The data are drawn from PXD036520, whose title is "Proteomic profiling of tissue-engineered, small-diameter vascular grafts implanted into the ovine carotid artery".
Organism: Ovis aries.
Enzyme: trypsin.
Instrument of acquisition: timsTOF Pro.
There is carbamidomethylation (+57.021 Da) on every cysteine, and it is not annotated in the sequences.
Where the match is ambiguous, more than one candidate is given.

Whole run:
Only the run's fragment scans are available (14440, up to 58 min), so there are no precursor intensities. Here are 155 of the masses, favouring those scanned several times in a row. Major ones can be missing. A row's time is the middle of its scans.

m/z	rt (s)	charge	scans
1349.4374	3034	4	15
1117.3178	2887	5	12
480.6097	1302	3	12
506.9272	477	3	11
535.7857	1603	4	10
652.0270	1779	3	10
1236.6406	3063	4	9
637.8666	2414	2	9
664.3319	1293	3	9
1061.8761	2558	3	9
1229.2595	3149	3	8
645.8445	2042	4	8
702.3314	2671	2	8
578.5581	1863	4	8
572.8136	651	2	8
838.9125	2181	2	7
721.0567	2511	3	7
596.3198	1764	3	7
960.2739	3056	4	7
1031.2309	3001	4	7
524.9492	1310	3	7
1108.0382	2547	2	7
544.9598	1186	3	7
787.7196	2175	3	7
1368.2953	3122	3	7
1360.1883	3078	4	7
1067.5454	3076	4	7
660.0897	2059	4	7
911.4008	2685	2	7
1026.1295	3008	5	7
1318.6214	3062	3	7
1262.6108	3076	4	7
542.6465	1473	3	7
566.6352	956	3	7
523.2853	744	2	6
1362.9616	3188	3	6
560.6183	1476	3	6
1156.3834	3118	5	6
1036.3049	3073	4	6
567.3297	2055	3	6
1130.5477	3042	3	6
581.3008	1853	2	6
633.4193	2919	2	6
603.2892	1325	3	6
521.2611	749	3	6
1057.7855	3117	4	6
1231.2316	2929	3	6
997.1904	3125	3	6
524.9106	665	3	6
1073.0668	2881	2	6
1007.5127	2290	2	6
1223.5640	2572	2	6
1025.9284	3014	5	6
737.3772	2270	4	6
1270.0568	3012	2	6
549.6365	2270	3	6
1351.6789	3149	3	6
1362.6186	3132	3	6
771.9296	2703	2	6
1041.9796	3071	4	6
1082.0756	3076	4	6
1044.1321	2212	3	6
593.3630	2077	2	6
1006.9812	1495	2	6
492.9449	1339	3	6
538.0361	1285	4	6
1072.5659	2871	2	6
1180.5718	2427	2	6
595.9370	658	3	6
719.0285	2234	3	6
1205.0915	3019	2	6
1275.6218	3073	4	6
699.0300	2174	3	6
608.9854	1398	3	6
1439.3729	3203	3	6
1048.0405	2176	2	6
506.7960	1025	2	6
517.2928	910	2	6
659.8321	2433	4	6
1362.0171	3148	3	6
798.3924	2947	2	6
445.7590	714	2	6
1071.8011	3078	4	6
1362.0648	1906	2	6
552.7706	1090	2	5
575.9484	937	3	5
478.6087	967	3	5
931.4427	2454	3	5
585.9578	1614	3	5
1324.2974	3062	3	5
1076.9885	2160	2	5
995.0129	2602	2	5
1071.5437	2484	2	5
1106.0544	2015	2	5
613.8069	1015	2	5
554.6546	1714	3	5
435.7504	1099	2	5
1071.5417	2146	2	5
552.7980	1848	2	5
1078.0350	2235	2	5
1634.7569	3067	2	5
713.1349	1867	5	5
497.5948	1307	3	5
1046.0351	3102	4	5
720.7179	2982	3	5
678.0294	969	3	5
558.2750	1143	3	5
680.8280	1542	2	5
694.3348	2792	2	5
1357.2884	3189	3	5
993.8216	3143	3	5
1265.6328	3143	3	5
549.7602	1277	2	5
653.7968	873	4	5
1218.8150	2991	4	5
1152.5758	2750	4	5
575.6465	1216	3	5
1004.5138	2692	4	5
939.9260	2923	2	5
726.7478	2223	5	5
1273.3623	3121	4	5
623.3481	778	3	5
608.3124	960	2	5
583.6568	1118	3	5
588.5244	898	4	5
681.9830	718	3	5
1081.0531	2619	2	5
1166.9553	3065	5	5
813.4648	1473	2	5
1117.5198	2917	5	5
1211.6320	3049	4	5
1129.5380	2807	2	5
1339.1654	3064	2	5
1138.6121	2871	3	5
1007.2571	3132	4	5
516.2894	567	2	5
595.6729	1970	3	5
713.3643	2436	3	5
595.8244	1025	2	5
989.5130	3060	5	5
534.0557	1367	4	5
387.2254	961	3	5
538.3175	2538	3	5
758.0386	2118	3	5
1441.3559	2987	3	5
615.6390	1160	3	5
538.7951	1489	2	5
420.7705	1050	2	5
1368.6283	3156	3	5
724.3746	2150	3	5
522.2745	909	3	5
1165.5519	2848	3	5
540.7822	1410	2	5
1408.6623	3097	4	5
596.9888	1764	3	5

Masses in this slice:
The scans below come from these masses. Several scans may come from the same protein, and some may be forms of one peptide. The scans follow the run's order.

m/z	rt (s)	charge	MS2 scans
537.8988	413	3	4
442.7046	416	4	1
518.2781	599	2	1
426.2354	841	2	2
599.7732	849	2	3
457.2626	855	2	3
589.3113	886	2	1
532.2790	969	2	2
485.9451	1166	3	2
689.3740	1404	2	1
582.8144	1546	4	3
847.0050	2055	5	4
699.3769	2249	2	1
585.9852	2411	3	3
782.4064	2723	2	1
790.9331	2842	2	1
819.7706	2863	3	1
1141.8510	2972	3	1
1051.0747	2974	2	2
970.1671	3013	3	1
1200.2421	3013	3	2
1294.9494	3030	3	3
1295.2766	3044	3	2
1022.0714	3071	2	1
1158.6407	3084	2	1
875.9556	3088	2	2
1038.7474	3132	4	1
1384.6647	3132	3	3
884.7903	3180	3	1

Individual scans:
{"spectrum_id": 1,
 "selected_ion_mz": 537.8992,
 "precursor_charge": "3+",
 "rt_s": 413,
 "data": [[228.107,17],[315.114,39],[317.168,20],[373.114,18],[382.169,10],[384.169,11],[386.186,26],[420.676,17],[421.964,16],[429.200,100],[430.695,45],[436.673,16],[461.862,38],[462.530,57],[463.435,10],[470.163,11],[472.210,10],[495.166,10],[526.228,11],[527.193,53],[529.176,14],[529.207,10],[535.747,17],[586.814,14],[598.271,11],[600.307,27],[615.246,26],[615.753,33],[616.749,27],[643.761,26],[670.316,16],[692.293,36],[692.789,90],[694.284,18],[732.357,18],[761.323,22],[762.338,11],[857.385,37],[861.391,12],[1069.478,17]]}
Labelled peaks: 472.210 [y3 +HCR], 600.307 [y4 +K], 857.385 [y6 +PC], 429.200 [y6++], 1069.478 [y8 +PD], 615.246 [y9++ +C], 643.761 [y10++ +G], 692.293 [y11++ +P], 461.862 [y11+++], 420.676 [y6-NH3++], 526.228 [y8-H2O++], 315.114 [PGC internal], 386.186 [PCK internal], 527.193 [PGCPD internal], 598.271 [PDPCK internal]
Putative peptide: VEPGCPDPCKHCR - 0.99
Source protein: Uncharacterized protein (A0AC11DIZ4)

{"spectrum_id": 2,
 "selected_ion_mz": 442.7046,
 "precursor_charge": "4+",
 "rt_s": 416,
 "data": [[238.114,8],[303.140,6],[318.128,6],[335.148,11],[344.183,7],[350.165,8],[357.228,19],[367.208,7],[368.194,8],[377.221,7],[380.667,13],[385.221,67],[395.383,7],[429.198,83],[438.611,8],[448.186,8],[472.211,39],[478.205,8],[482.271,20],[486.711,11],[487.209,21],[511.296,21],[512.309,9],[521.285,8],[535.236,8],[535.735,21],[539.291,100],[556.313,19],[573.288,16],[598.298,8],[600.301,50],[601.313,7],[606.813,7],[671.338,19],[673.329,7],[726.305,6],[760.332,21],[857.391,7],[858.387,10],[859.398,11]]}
Compared with scan 1, this peptide measures about 156.11 Da heavier. Shared peaks include scan 1's y3, y4, y6 and y6++.
Labelled peaks: 335.148 [y2 +CR], 472.211 [y3 +H], 600.301 [y4 +K], 760.332 [y5 +C], 380.667 [y5++], 857.391 [y6 +P], 429.198 [y6++], 486.711 [y7++ +D], 535.236 [y8++ +P], 385.221 [b3 +RVE], 482.271 [b4 +P], 539.291 [b5 +G], 350.165 [b6++ +C], 318.128 [y2-NH3], 478.205 [y7-NH3++], 367.208 [b3-H2O], 368.194 [b3-NH3], 521.285 [b5-H2O], 357.228 [a3], 511.296 [a5]
Putative peptide: RVEPGCPDPCKHCR - 0.90
Source protein: Uncharacterized protein (A0AC11DIZ4)

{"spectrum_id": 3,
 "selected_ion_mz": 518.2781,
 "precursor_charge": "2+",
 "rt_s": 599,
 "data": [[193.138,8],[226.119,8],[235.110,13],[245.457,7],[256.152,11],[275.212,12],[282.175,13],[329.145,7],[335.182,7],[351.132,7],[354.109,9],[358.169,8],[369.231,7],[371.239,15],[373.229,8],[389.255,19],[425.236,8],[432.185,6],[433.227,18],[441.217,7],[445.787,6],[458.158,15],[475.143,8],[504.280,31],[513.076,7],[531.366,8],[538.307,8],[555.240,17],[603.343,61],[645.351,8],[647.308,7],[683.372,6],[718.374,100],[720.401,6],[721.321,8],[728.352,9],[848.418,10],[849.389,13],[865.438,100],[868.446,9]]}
Labelled peaks: 275.212 [y2 +KK], 389.255 [y3 +N], 504.280 [y4 +D], 603.343 [y5 +V], 718.374 [y6 +D], 865.438 [y7 +F], 433.227 [y7++], 647.308 [b6], 371.239 [y3-H2O], 848.418 [y7-NH3], 329.145 [VDN internal]
Putative peptide: AVFDVDNKK - 0.99
Source protein: 3-oxoacid CoA-transferase 1 (OXCT1, A0AC11D224)

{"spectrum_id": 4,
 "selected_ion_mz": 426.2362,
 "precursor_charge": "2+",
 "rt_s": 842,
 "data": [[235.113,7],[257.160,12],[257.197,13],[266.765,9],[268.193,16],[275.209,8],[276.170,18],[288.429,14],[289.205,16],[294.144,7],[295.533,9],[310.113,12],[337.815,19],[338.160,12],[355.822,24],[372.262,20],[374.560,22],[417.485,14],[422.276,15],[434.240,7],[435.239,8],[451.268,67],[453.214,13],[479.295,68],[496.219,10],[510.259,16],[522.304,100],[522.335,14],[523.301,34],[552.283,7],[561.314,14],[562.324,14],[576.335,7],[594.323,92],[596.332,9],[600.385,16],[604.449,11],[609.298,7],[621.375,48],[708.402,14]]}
Labelled peaks: none made
Putative peptide: unidentified

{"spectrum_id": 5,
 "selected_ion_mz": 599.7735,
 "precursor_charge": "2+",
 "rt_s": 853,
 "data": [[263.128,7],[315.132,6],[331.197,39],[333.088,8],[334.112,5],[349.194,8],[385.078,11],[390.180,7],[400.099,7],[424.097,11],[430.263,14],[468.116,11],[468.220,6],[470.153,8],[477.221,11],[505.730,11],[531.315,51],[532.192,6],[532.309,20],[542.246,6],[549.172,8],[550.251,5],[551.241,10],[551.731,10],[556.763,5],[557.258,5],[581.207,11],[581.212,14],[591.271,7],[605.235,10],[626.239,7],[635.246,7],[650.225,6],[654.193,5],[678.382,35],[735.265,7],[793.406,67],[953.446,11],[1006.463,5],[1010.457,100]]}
Labelled peaks: 331.197 [y3 +SPK], 430.263 [y4 +V], 531.315 [y5 +T], 678.382 [y6 +F], 793.406 [y7 +D], 953.446 [y8 +C], 477.221 [y8++], 1010.457 [y9 +G], 505.730 [y9++], 468.220 [y8-H2O++], 650.225 [b6-H2O], 591.271 [precursor-NH3++]
Putative peptide: STGCDFTVSPK - 0.99
Source protein: 3-oxoacid CoA-transferase 1 (OXCT1, A0AC11D224)

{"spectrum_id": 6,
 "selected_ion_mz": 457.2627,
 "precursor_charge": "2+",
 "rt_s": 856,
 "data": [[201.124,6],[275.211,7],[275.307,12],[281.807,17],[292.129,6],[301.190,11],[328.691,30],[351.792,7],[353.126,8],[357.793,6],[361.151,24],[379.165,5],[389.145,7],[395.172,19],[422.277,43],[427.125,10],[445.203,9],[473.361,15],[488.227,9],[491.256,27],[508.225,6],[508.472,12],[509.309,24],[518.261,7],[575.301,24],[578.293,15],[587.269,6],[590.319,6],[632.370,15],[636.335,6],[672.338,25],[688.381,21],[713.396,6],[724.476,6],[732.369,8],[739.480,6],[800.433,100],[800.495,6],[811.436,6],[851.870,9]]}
Labelled peaks: 275.211 [y2 +KK], 422.277 [y3 +F], 509.309 [y4 +S], 328.691 [y5++ +F], 713.396 [y6 +G], 800.433 [y7 +S], 201.124 [b2 +LS], 292.129 [SGF internal]
Putative peptide: LSGFSFKK - 0.99
Source protein: Myristoylated alanine rich protein kinase C substrate (MARCKS, A0AC11ECU7)

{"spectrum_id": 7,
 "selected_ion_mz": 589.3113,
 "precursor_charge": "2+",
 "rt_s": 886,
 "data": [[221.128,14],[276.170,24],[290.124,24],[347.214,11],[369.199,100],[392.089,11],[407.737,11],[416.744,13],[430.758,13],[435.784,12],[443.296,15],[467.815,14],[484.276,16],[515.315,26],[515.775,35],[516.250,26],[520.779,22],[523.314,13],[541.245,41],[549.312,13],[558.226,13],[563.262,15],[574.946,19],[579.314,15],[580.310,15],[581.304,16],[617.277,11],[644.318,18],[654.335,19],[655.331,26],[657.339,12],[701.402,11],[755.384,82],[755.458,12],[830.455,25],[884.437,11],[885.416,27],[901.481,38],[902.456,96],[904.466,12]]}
Labelled peaks: 369.199 [y3 +HGR], 541.245 [y5 +GD], 654.335 [y6 +I], 755.384 [y7 +T], 902.456 [y8 +F], 515.775 [y9++ +K], 276.170 [b2 +FK], 884.437 [y8-H2O], 885.416 [y8-NH3], 580.310 [precursor-H2O++]
Putative peptide: FKFTIGDHGR - 0.99
Source protein: WD repeat domain 1 (WDR1, A0AC11ASA1)

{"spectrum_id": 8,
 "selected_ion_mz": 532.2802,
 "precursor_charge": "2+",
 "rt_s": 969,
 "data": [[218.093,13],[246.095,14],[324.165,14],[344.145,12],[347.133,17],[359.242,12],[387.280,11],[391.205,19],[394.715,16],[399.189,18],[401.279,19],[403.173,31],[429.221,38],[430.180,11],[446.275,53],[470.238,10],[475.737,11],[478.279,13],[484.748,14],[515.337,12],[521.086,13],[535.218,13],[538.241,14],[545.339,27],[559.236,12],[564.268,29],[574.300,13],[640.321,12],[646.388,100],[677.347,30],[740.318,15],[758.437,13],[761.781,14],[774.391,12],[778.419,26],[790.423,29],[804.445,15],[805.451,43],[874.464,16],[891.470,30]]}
Labelled peaks: 359.242 [y3 +ALR], 446.275 [y4 +S], 545.339 [y5 +V], 646.388 [y6 +T], 891.470 [y8 +NM]
Putative peptide: ATNMTVSALR - 0.99
Source protein: Carnitine palmitoyltransferase 2 (CPT2, A0AC11B2G3)

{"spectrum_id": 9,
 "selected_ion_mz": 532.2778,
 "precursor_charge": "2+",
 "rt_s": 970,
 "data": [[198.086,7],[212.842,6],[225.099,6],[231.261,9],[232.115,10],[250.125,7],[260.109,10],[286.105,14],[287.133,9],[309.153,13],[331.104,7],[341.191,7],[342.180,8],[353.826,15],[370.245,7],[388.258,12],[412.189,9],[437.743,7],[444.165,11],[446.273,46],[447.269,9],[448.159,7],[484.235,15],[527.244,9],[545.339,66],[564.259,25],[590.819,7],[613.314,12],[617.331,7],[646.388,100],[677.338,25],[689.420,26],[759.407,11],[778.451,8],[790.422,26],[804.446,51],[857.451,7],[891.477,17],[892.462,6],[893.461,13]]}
Same precursor as scan 8 and at about the same time. Recurring here: that scan's y4, y5, y6 and y8.
Labelled peaks: 446.273 [y4], 545.339 [y5 +V], 646.388 [y6 +T], 891.477 [y8 +NM], 287.133 [b3 +ATN], 759.407 [y7-H2O]
Putative peptide: ATNMTVSALR - 0.90
Source protein: Carnitine palmitoyltransferase 2 (CPT2, A0AC11B2G3)

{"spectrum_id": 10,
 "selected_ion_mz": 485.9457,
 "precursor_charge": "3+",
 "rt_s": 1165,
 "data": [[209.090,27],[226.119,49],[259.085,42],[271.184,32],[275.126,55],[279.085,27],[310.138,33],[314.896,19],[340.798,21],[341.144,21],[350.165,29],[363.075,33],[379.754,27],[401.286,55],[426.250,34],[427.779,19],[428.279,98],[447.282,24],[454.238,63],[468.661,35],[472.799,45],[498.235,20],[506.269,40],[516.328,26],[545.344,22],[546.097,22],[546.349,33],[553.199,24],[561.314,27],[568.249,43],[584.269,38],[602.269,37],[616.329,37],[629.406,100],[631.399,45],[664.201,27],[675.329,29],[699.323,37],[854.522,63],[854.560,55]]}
Labelled peaks: 401.286 [y3 +LIR], 629.406 [y5 +ID], 854.560 [y7 +PK], 427.779 [y7++], 602.269 [b6], 699.323 [b7 +P], 350.165 [b7++], 226.119 [b2-H2O], 584.269 [b6-H2O]
Putative peptide: DKSVGDPKIDLIR - 0.90
Source protein: Uncharacterized protein (JEQ12_017528, A0A6P3YM20)

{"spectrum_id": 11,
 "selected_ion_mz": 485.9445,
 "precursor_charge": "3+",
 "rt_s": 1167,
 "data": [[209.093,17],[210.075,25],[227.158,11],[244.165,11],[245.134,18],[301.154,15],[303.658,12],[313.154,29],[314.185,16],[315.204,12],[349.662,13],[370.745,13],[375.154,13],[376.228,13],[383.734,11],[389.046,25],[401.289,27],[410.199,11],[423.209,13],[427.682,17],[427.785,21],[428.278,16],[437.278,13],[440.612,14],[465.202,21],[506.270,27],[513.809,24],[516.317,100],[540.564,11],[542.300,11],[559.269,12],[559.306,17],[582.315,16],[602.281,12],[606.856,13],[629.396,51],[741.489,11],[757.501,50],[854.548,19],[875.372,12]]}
Same precursor as scan 10 and at about the same time. Recurring here: that scan's b6, y3, y5, y7 and y7++.
Labelled peaks: 401.289 [y3 +LIR], 516.317 [y4 +D], 629.396 [y5 +I], 315.204 [y5++], 757.501 [y6 +K], 854.548 [y7 +P], 427.785 [y7++], 513.809 [y9++ +GD], 606.856 [y11++ +SV], 602.281 [b6], 313.154 [b3-H2O]
Putative peptide: DKSVGDPKIDLIR - 0.99
Source protein: Uncharacterized protein (JEQ12_017528, A0A6P3YM20)

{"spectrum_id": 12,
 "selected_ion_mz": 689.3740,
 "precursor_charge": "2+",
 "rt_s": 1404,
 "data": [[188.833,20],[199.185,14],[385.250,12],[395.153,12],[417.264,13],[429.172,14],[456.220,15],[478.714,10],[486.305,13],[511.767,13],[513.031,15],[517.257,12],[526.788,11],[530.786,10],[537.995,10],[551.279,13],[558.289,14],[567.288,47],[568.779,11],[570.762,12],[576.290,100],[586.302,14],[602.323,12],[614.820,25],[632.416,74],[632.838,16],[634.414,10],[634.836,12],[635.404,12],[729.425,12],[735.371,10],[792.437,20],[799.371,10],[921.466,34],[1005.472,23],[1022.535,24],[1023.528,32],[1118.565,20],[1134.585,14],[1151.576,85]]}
Labelled peaks: 632.416 [y5], 792.437 [y6 +C], 1022.535 [y8 +TE], 511.767 [y8++], 1151.576 [y9 +E], 576.290 [y9++], 632.838 [y10++ +L], 586.302 [b5], 1118.565 [b9], 567.288 [y9-H2O++], 486.305 [PKFL internal]
Putative peptide: LLETECPKFLK - 0.99
Source protein: S100 calcium binding protein A8 (S100A8, A0AC11DZN8)

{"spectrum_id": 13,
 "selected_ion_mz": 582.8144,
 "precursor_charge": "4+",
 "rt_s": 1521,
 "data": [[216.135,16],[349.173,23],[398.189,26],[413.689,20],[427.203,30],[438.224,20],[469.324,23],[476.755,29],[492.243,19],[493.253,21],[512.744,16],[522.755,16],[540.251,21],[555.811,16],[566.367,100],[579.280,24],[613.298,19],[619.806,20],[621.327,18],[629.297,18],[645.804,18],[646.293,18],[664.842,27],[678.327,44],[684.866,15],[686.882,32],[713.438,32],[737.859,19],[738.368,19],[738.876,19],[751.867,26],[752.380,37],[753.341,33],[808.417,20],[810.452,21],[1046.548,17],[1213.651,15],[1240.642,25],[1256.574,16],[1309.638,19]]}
Labelled peaks: 566.367 [y5], 713.438 [y6 +F], 1256.574 [b11], 678.327 [b12++ +V], 751.867 [b13++ +F], 808.417 [b14++ +I]
Putative peptide: CSKPPCVSRPSVFIFPPKPK - 0.90
Source protein: Uncharacterized protein (A0AC11DIZ4)

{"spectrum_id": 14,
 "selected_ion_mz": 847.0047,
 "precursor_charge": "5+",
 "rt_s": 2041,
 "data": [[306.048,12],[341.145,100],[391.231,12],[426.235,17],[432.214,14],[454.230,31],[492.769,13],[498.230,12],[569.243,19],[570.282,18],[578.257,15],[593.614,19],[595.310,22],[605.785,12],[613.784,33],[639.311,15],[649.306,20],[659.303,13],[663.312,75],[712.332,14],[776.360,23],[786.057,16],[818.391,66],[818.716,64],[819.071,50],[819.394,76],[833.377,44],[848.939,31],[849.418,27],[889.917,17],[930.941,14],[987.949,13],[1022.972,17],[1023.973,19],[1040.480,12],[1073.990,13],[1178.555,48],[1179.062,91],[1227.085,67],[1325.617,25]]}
Labelled peaks: none made
Putative peptide: no peptide assigned

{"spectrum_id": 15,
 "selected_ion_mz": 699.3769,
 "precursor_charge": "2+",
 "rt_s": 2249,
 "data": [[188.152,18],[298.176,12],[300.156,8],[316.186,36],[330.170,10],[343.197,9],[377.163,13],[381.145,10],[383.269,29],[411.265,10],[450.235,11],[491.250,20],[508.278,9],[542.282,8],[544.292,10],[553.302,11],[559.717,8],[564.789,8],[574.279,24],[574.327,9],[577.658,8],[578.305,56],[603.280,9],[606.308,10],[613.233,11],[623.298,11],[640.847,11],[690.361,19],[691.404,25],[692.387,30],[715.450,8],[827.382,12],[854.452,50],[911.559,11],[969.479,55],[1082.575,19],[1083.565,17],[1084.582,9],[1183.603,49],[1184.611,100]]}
Labelled peaks: 578.305 [y4], 854.452 [y6 +YI], 969.479 [y7 +D], 1183.603 [y9 +TI], 316.186 [b3 +TLT], 298.176 [b3-H2O], 411.265 [b4-H2O]
Putative peptide: TLTIDYIQFQR - 0.99
Source protein: Carnitine palmitoyltransferase 2 (CPT2, A0AC11B2G3)

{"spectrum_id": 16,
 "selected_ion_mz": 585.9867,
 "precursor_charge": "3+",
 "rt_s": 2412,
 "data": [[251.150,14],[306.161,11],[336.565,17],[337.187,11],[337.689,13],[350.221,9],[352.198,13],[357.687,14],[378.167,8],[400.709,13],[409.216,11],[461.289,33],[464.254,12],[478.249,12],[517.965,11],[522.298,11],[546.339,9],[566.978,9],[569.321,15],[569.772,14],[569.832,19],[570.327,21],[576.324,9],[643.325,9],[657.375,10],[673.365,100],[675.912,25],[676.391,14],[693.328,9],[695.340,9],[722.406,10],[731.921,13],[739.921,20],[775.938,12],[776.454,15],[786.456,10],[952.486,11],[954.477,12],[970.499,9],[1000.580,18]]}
Labelled peaks: 461.289 [y4], 673.365 [y6 +PD], 337.187 [y6++], 786.456 [y7 +L], 1000.580 [y9 +LT], 569.321 [y10++ +H], 739.921 [y13++ +EIV], 970.499 [b8], 952.486 [b8-H2O], 350.221 [IVH internal], 352.198 [HLT internal]
Putative peptide: [Carbamyl]-YAEIVHLTLPDGTKR - 0.35
Source protein: ATPase H+ transporting V1 subunit B2 (ATP6V1B2, A0AC11ANH9), if the peptide is right

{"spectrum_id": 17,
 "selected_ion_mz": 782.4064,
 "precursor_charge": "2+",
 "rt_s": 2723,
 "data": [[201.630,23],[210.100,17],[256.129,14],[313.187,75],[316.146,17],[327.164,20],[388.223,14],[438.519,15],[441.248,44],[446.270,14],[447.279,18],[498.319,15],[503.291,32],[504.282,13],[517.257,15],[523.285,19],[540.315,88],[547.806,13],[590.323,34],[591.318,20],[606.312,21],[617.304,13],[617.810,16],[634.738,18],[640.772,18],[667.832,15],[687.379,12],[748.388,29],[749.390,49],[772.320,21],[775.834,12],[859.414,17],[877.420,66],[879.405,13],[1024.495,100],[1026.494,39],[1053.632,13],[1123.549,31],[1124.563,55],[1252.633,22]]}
Labelled peaks: 446.270 [y4], 503.291 [y5 +G], 590.323 [y6 +S], 748.388 [y8 +GT], 877.420 [y9 +E], 1024.495 [y10 +F], 1123.549 [y11 +V], 313.187 [b3 +[Carbamyl]-AVV], 441.248 [b4 +Q], 540.315 [b5 +V], 687.379 [b6 +F], 316.146 [y3-NH3], 859.414 [y9-H2O], 617.304 [y12-H2O++], 617.810 [y12-NH3++], 523.285 [b5-NH3]
Putative peptide: [Carbamyl]-AVVQVFEGTSGIDAK - 0.90
Source protein: ATPase H+ transporting V1 subunit B2 (ATP6V1B2, A0AC11ANH9)

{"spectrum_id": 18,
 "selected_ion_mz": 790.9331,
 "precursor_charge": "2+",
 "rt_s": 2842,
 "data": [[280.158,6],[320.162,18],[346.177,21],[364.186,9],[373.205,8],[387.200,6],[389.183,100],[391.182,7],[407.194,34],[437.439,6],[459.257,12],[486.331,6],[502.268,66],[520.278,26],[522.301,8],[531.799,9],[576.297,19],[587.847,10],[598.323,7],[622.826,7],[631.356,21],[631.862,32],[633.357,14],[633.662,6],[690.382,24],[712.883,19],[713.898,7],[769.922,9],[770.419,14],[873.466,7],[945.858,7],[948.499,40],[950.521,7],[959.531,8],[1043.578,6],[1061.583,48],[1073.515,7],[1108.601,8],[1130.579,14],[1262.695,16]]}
Labelled peaks: 576.297 [y5], 948.499 [y9], 1061.583 [y10 +L], 587.847 [y11++ +I], 631.356 [y12++ +S], 712.883 [y13++ +Y], 320.162 [b2 +[Carbamyl]-LY], 407.194 [b3 +S], 520.278 [b4 +I], 633.357 [b5 +L], 690.382 [b6 +G], 387.200 [y7-NH3++], 873.466 [y8-H2O], 1043.578 [y10-H2O], 389.183 [b3-H2O], 502.268 [b4-H2O], 346.177 [YSI-H2O internal], 364.186 [YSI internal], 373.205 [LGTT internal], 631.862 [y12++ M+1]
Putative peptide: [Carbamyl]-LYSILGTTLKDEGK - 0.90
Source protein: WD repeat domain 1 (WDR1, A0AC11ASA1)

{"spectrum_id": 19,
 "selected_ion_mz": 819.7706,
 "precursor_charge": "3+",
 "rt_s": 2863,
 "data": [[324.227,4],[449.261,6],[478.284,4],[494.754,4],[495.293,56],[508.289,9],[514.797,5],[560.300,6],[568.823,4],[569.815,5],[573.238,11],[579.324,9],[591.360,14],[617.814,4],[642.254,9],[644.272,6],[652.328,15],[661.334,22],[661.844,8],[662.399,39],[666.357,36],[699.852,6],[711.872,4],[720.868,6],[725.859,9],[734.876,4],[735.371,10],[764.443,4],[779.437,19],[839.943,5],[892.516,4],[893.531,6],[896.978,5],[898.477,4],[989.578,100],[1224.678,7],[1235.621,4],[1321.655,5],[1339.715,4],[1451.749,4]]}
Labelled peaks: 508.289 [y4], 579.324 [y5 +A], 666.357 [y6 +S], 779.437 [y7 +L], 892.516 [y8 +L], 989.578 [y9 +P], 495.293 [y9++], 568.823 [y10++ +F], 478.284 [b4], 591.360 [b5 +L], 662.399 [b6 +A], 560.300 [b10++], 617.814 [b11++ +D], 1321.655 [b12 +S], 661.334 [b12++], 734.876 [b13++ +F], 839.943 [b15++ +PL], 494.754 [b9-H2O++], 652.328 [b12-H2O++], 725.859 [b13-H2O++], 324.227 [PLL internal]
Putative peptide: IHQVLAPSCLDSFPLLSAYVAR - 0.99
Source protein: Uncharacterized protein (LOC105607169, A0AC11EII5)

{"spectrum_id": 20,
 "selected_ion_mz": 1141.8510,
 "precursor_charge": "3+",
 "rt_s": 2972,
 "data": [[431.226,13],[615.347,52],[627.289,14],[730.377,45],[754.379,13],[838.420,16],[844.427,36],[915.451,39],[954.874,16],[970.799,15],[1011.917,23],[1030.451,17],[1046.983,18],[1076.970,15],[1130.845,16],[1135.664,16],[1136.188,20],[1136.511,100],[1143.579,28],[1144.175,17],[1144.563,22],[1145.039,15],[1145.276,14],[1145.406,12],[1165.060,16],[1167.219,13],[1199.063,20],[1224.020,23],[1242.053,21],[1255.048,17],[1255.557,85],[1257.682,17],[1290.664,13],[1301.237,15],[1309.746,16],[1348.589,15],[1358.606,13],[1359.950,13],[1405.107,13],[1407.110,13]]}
Labelled peaks: 615.347 [y5], 730.377 [y6 +D], 844.427 [y7 +N], 915.451 [y8 +A], 838.420 [y14++], 1030.451 [b8], 954.874 [b16++], 1255.048 [b21++], 1405.107 [b24++ +AND], 1136.188 [precursor-NH3+++]
Putative peptide: FFKSDFEEN[Deamidated]GSMDNVCLFLNLANDPTIER - 0.55; or FFKSDFEENGSMDN[Deamidated]VCLFLNLANDPTIER - 0.20; or FFKSDFEENGSMDNVCLFLN[Deamidated]LANDPTIER - 0.15
Source protein: ATPase H+ transporting V1 subunit B2 (ATP6V1B2, A0AC11ANH9)

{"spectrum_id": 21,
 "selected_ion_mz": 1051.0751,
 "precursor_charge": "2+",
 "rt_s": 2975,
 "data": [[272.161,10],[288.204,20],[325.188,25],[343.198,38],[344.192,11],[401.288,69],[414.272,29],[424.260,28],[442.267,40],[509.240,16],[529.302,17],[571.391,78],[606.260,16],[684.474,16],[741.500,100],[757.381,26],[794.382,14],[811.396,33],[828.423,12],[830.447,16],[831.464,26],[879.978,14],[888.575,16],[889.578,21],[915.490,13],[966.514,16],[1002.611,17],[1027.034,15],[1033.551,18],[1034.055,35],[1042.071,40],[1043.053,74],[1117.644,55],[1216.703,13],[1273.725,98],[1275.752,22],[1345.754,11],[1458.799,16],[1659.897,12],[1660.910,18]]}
Labelled peaks: 288.204 [y2 +LR], 401.288 [y3 +L], 571.391 [y5 +GL], 684.474 [y6 +L], 741.500 [y7 +G], 888.575 [y8 +F], 1002.611 [y9 +N], 1117.644 [y10 +D], 1216.703 [y11 +V], 1273.725 [y12 +G], 1458.799 [y14 +NA], 1659.897 [y16 +SN], 830.447 [y16++], 879.978 [y17++ +V], 915.490 [y18++ +A], 272.161 [b3 +GLT], 343.198 [b4 +A], 442.267 [b5 +V], 529.302 [b6 +S], 757.381 [b8 +NN], 828.423 [b9 +A], 325.188 [b4-H2O], 424.260 [b5-H2O], 811.396 [b9-NH3], 966.514 [b11-H2O], 414.272 [a5], 1042.071 [precursor-H2O++], 1660.910 [y16 M+1]
Putative peptide: GLTAVSNNAGVDNFGLGLLLR - 0.99
Source protein: 3-oxoacid CoA-transferase 1 (OXCT1, A0AC11D224)

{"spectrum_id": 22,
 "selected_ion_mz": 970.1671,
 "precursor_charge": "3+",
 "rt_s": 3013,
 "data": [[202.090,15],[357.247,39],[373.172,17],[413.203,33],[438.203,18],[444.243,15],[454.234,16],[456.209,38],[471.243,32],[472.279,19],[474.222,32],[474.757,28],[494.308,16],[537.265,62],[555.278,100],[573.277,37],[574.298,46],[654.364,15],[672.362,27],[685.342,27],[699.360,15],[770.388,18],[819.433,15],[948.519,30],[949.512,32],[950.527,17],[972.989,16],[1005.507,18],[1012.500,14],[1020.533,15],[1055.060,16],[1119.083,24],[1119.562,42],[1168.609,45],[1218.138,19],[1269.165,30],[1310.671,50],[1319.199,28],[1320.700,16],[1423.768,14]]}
Labelled peaks: 357.247 [y3 +IPK], 494.308 [y4 +H], 948.519 [y8], 474.757 [y8++], 1310.671 [y12], 1423.768 [y13 +I], 819.433 [y15++ +VD], 1119.083 [y20++], 1168.609 [y21++ +V], 1218.138 [y22++ +V], 1319.199 [y24++ +TT], 373.172 [b4], 474.222 [b5 +T], 573.277 [b6 +V], 672.362 [b7 +V], 456.209 [b5-H2O], 555.278 [b6-H2O], 471.243 [VEEI internal]
Putative peptide: AAETTVVEVEEIVDIGSFAPEDIHIPK - 0.90
Source protein: 3-oxoacid CoA-transferase 1 (OXCT1, A0AC11D224)

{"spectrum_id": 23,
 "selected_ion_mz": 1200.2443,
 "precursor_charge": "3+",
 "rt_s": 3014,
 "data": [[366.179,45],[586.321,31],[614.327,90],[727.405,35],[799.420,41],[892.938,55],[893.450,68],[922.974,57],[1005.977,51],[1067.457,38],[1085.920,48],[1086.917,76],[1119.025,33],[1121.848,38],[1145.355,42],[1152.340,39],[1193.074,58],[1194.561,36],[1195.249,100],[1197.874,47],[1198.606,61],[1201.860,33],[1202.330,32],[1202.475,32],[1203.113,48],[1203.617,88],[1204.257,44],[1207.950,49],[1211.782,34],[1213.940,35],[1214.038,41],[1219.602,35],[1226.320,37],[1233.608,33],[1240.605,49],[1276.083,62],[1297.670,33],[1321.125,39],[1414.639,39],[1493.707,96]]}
Labelled peaks: 614.327 [y5], 727.405 [y6 +L], 1493.707 [y12], 892.938 [y15++ +PPP], 366.179 [b3 +DHL], 1119.025 [b20++], 1321.125 [b23++ +IQY], 1194.561 [precursor-NH3+++]
Putative peptide: DHLPPPEEEPLVLMCGPPPMIQYACLPNLDR - 0.60
Source protein: Cytochrome b5 reductase 3 (CYB5R3, A0AC11APN0), if the peptide is right

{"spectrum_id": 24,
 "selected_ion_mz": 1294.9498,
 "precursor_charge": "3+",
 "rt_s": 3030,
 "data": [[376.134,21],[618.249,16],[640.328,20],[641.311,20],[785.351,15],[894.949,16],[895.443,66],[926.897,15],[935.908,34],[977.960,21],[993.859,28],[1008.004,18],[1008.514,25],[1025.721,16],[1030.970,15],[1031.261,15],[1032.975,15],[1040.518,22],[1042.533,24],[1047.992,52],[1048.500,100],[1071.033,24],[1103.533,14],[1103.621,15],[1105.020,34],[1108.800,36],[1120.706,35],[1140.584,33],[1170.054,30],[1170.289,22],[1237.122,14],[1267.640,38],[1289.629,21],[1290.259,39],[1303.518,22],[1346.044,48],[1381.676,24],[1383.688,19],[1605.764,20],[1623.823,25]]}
Labelled peaks: 1381.676 [y12], 1008.004 [y17++], 1237.122 [y22++], 785.351 [b7], 1047.992 [b19++], 1170.054 [b21++ +PF], 1008.514 [y17++ M+1], 1048.500 [b19++ M+1]
Putative peptide: NMEEPIALHEMDTSNGVLLPFYDPDTSIIYLCGK - 0.60
Source protein: Coronin 1C (CORO1C, A0AC11B4K7), if the peptide is right

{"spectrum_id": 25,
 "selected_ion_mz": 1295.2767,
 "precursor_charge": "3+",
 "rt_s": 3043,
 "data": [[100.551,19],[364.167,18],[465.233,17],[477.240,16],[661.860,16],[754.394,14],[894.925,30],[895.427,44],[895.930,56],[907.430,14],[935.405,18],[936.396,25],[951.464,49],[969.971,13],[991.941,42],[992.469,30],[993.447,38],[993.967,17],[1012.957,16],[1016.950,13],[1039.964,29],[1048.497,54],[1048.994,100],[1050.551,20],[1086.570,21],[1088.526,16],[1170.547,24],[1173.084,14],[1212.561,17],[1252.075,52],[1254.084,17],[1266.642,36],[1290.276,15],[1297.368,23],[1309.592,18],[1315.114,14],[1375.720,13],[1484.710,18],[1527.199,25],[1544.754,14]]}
Labelled peaks: 364.167 [y3 +CGK], 477.240 [y4 +L], 1266.642 [y11], 1544.754 [y13 +YD], 894.925 [y15++ +PF], 951.464 [y16++ +L], 935.405 [b17++], 991.941 [b18++ +L], 1048.497 [b19++ +L], 1170.547 [b21++ +PF], 1252.075 [b22++ +Y], 1309.592 [b23++ +D], 1484.710 [y26-H2O++], 1039.964 [b19-NH3++], 895.427 [y15++ M+1], 895.930 [y15++ M+2], 1048.994 [b19++ M+1]
Putative peptide: NMEEPIALHEMDTSN[Deamidated]GVLLPFYDPDTSIIYLCGK - 0.45
Source protein: Coronin 1C (CORO1C, A0AC11B4K7), if the peptide is right

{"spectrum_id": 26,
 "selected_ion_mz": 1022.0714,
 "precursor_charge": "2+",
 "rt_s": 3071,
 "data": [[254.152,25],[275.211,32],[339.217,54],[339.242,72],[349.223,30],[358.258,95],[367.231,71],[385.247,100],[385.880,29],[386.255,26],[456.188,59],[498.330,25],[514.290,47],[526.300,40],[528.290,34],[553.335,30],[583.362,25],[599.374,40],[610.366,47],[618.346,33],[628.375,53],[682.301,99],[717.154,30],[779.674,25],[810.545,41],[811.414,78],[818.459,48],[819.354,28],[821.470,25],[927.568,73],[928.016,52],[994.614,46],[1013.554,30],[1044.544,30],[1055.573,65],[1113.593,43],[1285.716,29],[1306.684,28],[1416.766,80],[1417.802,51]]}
Labelled peaks: 275.211 [y2 +KK], 618.346 [y5 +DDI], 818.459 [y7 +TV], 1416.766 [y12], 385.247 [b4], 498.330 [b5 +I], 1055.573 [b9], 928.016 [y16-H2O++], 254.152 [b3-H2O], 367.231 [b4-H2O], 1013.554 [precursor-NH3++]
Putative peptide: GLTLIELWEGLTVDDIKK - 0.90
Source protein: 3-oxoacid CoA-transferase 1 (OXCT1, A0AC11D224)

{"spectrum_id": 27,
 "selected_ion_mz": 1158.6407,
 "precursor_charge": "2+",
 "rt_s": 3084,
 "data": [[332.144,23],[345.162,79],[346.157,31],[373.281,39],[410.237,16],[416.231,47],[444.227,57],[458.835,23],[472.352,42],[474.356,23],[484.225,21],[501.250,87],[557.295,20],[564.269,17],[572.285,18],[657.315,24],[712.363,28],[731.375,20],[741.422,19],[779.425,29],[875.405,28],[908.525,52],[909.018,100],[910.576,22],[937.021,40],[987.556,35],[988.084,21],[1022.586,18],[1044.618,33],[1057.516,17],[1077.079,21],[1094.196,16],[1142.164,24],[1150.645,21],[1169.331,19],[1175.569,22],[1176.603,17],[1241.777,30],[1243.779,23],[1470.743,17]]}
Labelled peaks: 373.281 [y3 +LLK], 472.352 [y4 +V], 1241.777 [y11], 908.525 [y17++], 937.021 [y18++ +G], 345.162 [b3 +CLA], 444.227 [b4 +V], 501.250 [b5 +G], 875.405 [b9], 1057.516 [b11-H2O], 416.231 [a4]
Putative peptide: CLAVGPGGYTVVVCIGQIVLLK - 0.90
Source protein: WD repeat domain 1 (WDR1, A0AC11ASA1)

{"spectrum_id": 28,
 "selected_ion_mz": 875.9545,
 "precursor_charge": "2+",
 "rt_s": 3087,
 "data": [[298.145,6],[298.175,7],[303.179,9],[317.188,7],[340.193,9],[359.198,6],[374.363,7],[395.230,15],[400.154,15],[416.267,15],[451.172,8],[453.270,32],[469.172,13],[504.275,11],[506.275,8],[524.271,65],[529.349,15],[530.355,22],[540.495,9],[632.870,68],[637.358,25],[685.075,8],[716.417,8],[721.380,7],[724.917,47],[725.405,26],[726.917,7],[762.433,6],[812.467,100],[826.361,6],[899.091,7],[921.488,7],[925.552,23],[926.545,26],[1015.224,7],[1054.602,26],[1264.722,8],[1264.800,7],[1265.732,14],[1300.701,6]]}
Labelled peaks: 303.179 [y2 +QR], 416.267 [y3 +L], 529.349 [y4 +I], 812.467 [y7 +PAD], 925.552 [y8 +L], 1054.602 [y9 +E], 1264.722 [y11 +PL], 632.870 [y11++], 724.917 [y13++ +PS], 400.154 [b3 +[Acetyl]-MEP], 826.361 [b7], 469.172 [b4-H2O], 395.230 [PSPL internal], 453.270 [PLEL internal], 524.271 [PSPLE internal], 637.358 [PSPLEL internal]
Putative peptide: [Acetyl]-MEPSPLELPADILQR - 0.99
Source protein: Kynureninase (KYNU, A0A6P3E1G7)

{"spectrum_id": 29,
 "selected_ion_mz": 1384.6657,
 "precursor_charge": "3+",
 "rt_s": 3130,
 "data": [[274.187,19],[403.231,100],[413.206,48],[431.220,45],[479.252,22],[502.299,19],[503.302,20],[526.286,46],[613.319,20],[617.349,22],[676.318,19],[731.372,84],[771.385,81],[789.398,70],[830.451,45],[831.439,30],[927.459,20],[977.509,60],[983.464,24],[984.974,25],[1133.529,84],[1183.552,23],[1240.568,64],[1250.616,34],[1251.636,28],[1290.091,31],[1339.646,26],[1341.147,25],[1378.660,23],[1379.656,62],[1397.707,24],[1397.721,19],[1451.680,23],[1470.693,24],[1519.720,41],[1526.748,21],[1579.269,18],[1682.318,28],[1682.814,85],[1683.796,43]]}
Labelled peaks: 274.187 [y2 +VR], 403.231 [y3 +E], 502.299 [y4 +V], 731.372 [y6 +DN], 830.451 [y7 +V], 977.509 [y8 +F], 1250.616 [y10 +SW], 1397.707 [y11 +F], 983.464 [y16++], 1133.529 [y19++ +GQD], 1240.568 [y21++ +DV], 1290.091 [y22++ +V], 1339.646 [y23++ +V], 1519.720 [y26++ +TCV], 1682.318 [y29++ +PEV], 431.220 [b4], 789.398 [b8], 1379.656 [y11-H2O], 413.206 [b4-H2O], 526.286 [b5-H2O], 613.319 [b6-H2O], 771.385 [b8-H2O], 1378.660 [precursor-H2O+++], 1682.814 [y29++ M+1]
Putative peptide: DTLTISGTPEVTCVVVDVGQDDPEVQFSWFVDNVEVR - 0.90
Source protein: Uncharacterized protein (A0AC11DIZ4)

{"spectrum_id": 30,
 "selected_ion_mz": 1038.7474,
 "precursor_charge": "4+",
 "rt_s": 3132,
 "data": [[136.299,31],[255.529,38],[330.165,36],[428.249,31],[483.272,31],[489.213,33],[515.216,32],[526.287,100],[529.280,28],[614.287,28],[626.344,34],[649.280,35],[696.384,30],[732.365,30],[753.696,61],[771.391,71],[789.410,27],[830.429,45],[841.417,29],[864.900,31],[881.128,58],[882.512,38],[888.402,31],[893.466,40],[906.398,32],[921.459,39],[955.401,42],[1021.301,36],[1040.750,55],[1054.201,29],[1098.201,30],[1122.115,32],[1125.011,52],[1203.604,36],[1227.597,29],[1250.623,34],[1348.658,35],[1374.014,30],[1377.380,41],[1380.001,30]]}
Labelled peaks: 830.429 [y7], 1250.623 [y10 +SWF], 330.165 [b3 +DTL], 789.410 [b8], 1125.011 [y19-NH3++], 526.287 [b5-H2O], 771.391 [b8-H2O]
Putative peptide: DTLTISGTPEVTCVVVDVGQDDPEVQFSWFVDNVEVR - 0.60
Source protein: Uncharacterized protein (A0AC11DIZ4), if the peptide is right

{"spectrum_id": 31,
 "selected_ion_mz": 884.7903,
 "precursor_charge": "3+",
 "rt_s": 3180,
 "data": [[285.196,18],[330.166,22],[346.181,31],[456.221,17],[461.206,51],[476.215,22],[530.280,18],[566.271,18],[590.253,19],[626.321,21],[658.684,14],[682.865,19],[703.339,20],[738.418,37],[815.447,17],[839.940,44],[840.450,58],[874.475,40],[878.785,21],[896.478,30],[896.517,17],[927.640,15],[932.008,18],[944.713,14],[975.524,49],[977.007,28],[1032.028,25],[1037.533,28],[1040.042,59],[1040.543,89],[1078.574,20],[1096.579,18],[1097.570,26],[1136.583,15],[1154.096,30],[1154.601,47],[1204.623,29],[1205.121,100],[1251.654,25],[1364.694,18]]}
Labelled peaks: 874.475 [y7], 1037.533 [y8 +Y], 1251.654 [y10 +DV], 626.321 [y10++], 1364.694 [y11 +I], 682.865 [y11++], 839.940 [y14++ +NSL], 896.478 [y15++ +I], 932.008 [y16++ +A], 975.524 [y17++ +S], 1040.042 [y18++ +E], 1096.579 [y19++ +L], 1154.096 [y20++ +D], 1204.623 [y21++ +T], 346.181 [b3 +MLT], 461.206 [b4 +D], 703.339 [b6 +LE], 878.785 [precursor-H2O+++], 330.166 [LTD internal], 1040.543 [y18++ M+1], 1154.601 [y20++ M+1]
Putative peptide: MLTDLESAINSLIDVYHNYSLLK - 0.99
Source protein: S100 calcium binding protein A8 (S100A8, A0AC11DZN8)

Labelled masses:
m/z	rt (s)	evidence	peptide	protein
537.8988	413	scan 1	VEPGCPDPCKHCR	Uncharacterized protein (A0AC11DIZ4)
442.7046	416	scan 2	RVEPGCPDPCKHCR	Uncharacterized protein (A0AC11DIZ4)
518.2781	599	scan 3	AVFDVDNKK	OXCT1
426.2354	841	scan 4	not assigned	-
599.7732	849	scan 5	STGCDFTVSPK	OXCT1
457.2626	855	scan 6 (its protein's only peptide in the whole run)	LSGFSFKK	MARCKS (rests on one peptide)
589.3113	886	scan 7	FKFTIGDHGR	WDR1
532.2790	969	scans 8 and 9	ATNMTVSALR	CPT2
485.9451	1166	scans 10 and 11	DKSVGDPKIDLIR	Uncharacterized protein (A0A6P3YM20)
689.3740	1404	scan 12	LLETECPKFLK	S100A8
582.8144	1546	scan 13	CSKPPCVSRPSVFIFPPKPK	Uncharacterized protein (A0AC11DIZ4)
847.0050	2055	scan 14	not assigned	-
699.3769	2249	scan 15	TLTIDYIQFQR	CPT2
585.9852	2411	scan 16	[Carbamyl]-YAEIVHLTLPDGTKR (only a guess)	ATP6V1B2, if the peptide is right
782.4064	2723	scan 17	[Carbamyl]-AVVQVFEGTSGIDAK	ATP6V1B2
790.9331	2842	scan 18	[Carbamyl]-LYSILGTTLKDEGK	WDR1
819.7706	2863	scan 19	IHQVLAPSCLDSFPLLSAYVAR	Uncharacterized protein (A0AC11EII5)
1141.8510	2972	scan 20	FFKSDFEEN[Deamidated]GSMDNVCLFLNLANDPTIER (site uncertain)	ATP6V1B2
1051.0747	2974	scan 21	GLTAVSNNAGVDNFGLGLLLR	OXCT1
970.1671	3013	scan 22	AAETTVVEVEEIVDIGSFAPEDIHIPK	OXCT1
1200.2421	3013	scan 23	DHLPPPEEEPLVLMCGPPPMIQYACLPNLDR (uncertain)	CYB5R3, if the peptide is right
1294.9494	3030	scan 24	NMEEPIALHEMDTSNGVLLPFYDPDTSIIYLCGK (uncertain)	CORO1C, if the peptide is right
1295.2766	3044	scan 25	NMEEPIALHEMDTSN[Deamidated]GVLLPFYDPDTSIIYLCGK (only a guess)	CORO1C, if the peptide is right
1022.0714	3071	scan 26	GLTLIELWEGLTVDDIKK	OXCT1
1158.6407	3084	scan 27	CLAVGPGGYTVVVCIGQIVLLK	WDR1
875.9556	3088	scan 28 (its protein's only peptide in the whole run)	[Acetyl]-MEPSPLELPADILQR	KYNU (rests on one peptide)
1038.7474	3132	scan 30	DTLTISGTPEVTCVVVDVGQDDPEVQFSWFVDNVEVR (uncertain)	Uncharacterized protein (A0AC11DIZ4), if the peptide is right
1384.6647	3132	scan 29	DTLTISGTPEVTCVVVDVGQDDPEVQFSWFVDNVEVR	Uncharacterized protein (A0AC11DIZ4)
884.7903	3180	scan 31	MLTDLESAINSLIDVYHNYSLLK	S100A8

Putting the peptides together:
- Scans 1, 2, 13 and 29: 4 peptides of Uncharacterized protein (A0AC11DIZ4). These scans cover residues 65-78, 99-135 and 404-423 of its 624 residues. Scan 30 may belong here too.
- Scans 3, 5, 21, 22 and 26: 5 peptides of 3-oxoacid CoA-transferase 1 (OXCT1, A0AC11D224). These scans cover residues 92-112, 245-271 and 482-519 of its 528 residues.
- Scans 7, 18 and 27: 3 peptides of WD repeat domain 1 (WDR1, A0AC11ASA1). These scans cover residues 181-190, 416-437 and 475-488 of its 610 residues.
- Scans 8, 9 and 15: 2 peptides of Carnitine palmitoyltransferase 2 (CPT2, A0AC11B2G3). These scans cover residues 152-161 and 440-450 of its 658 residues.
- Scans 12 and 31: 2 peptides of S100 calcium binding protein A8 (S100A8, A0AC11DZN8). These scans cover residues 1-23 and 37-47 of its 89 residues.
- Scans 17 and 20: 2 peptides of ATPase H+ transporting V1 subunit B2 (ATP6V1B2, A0AC11ANH9). These scans cover residues 94-108 and 243-271 of its 511 residues. Scan 16 may belong here too.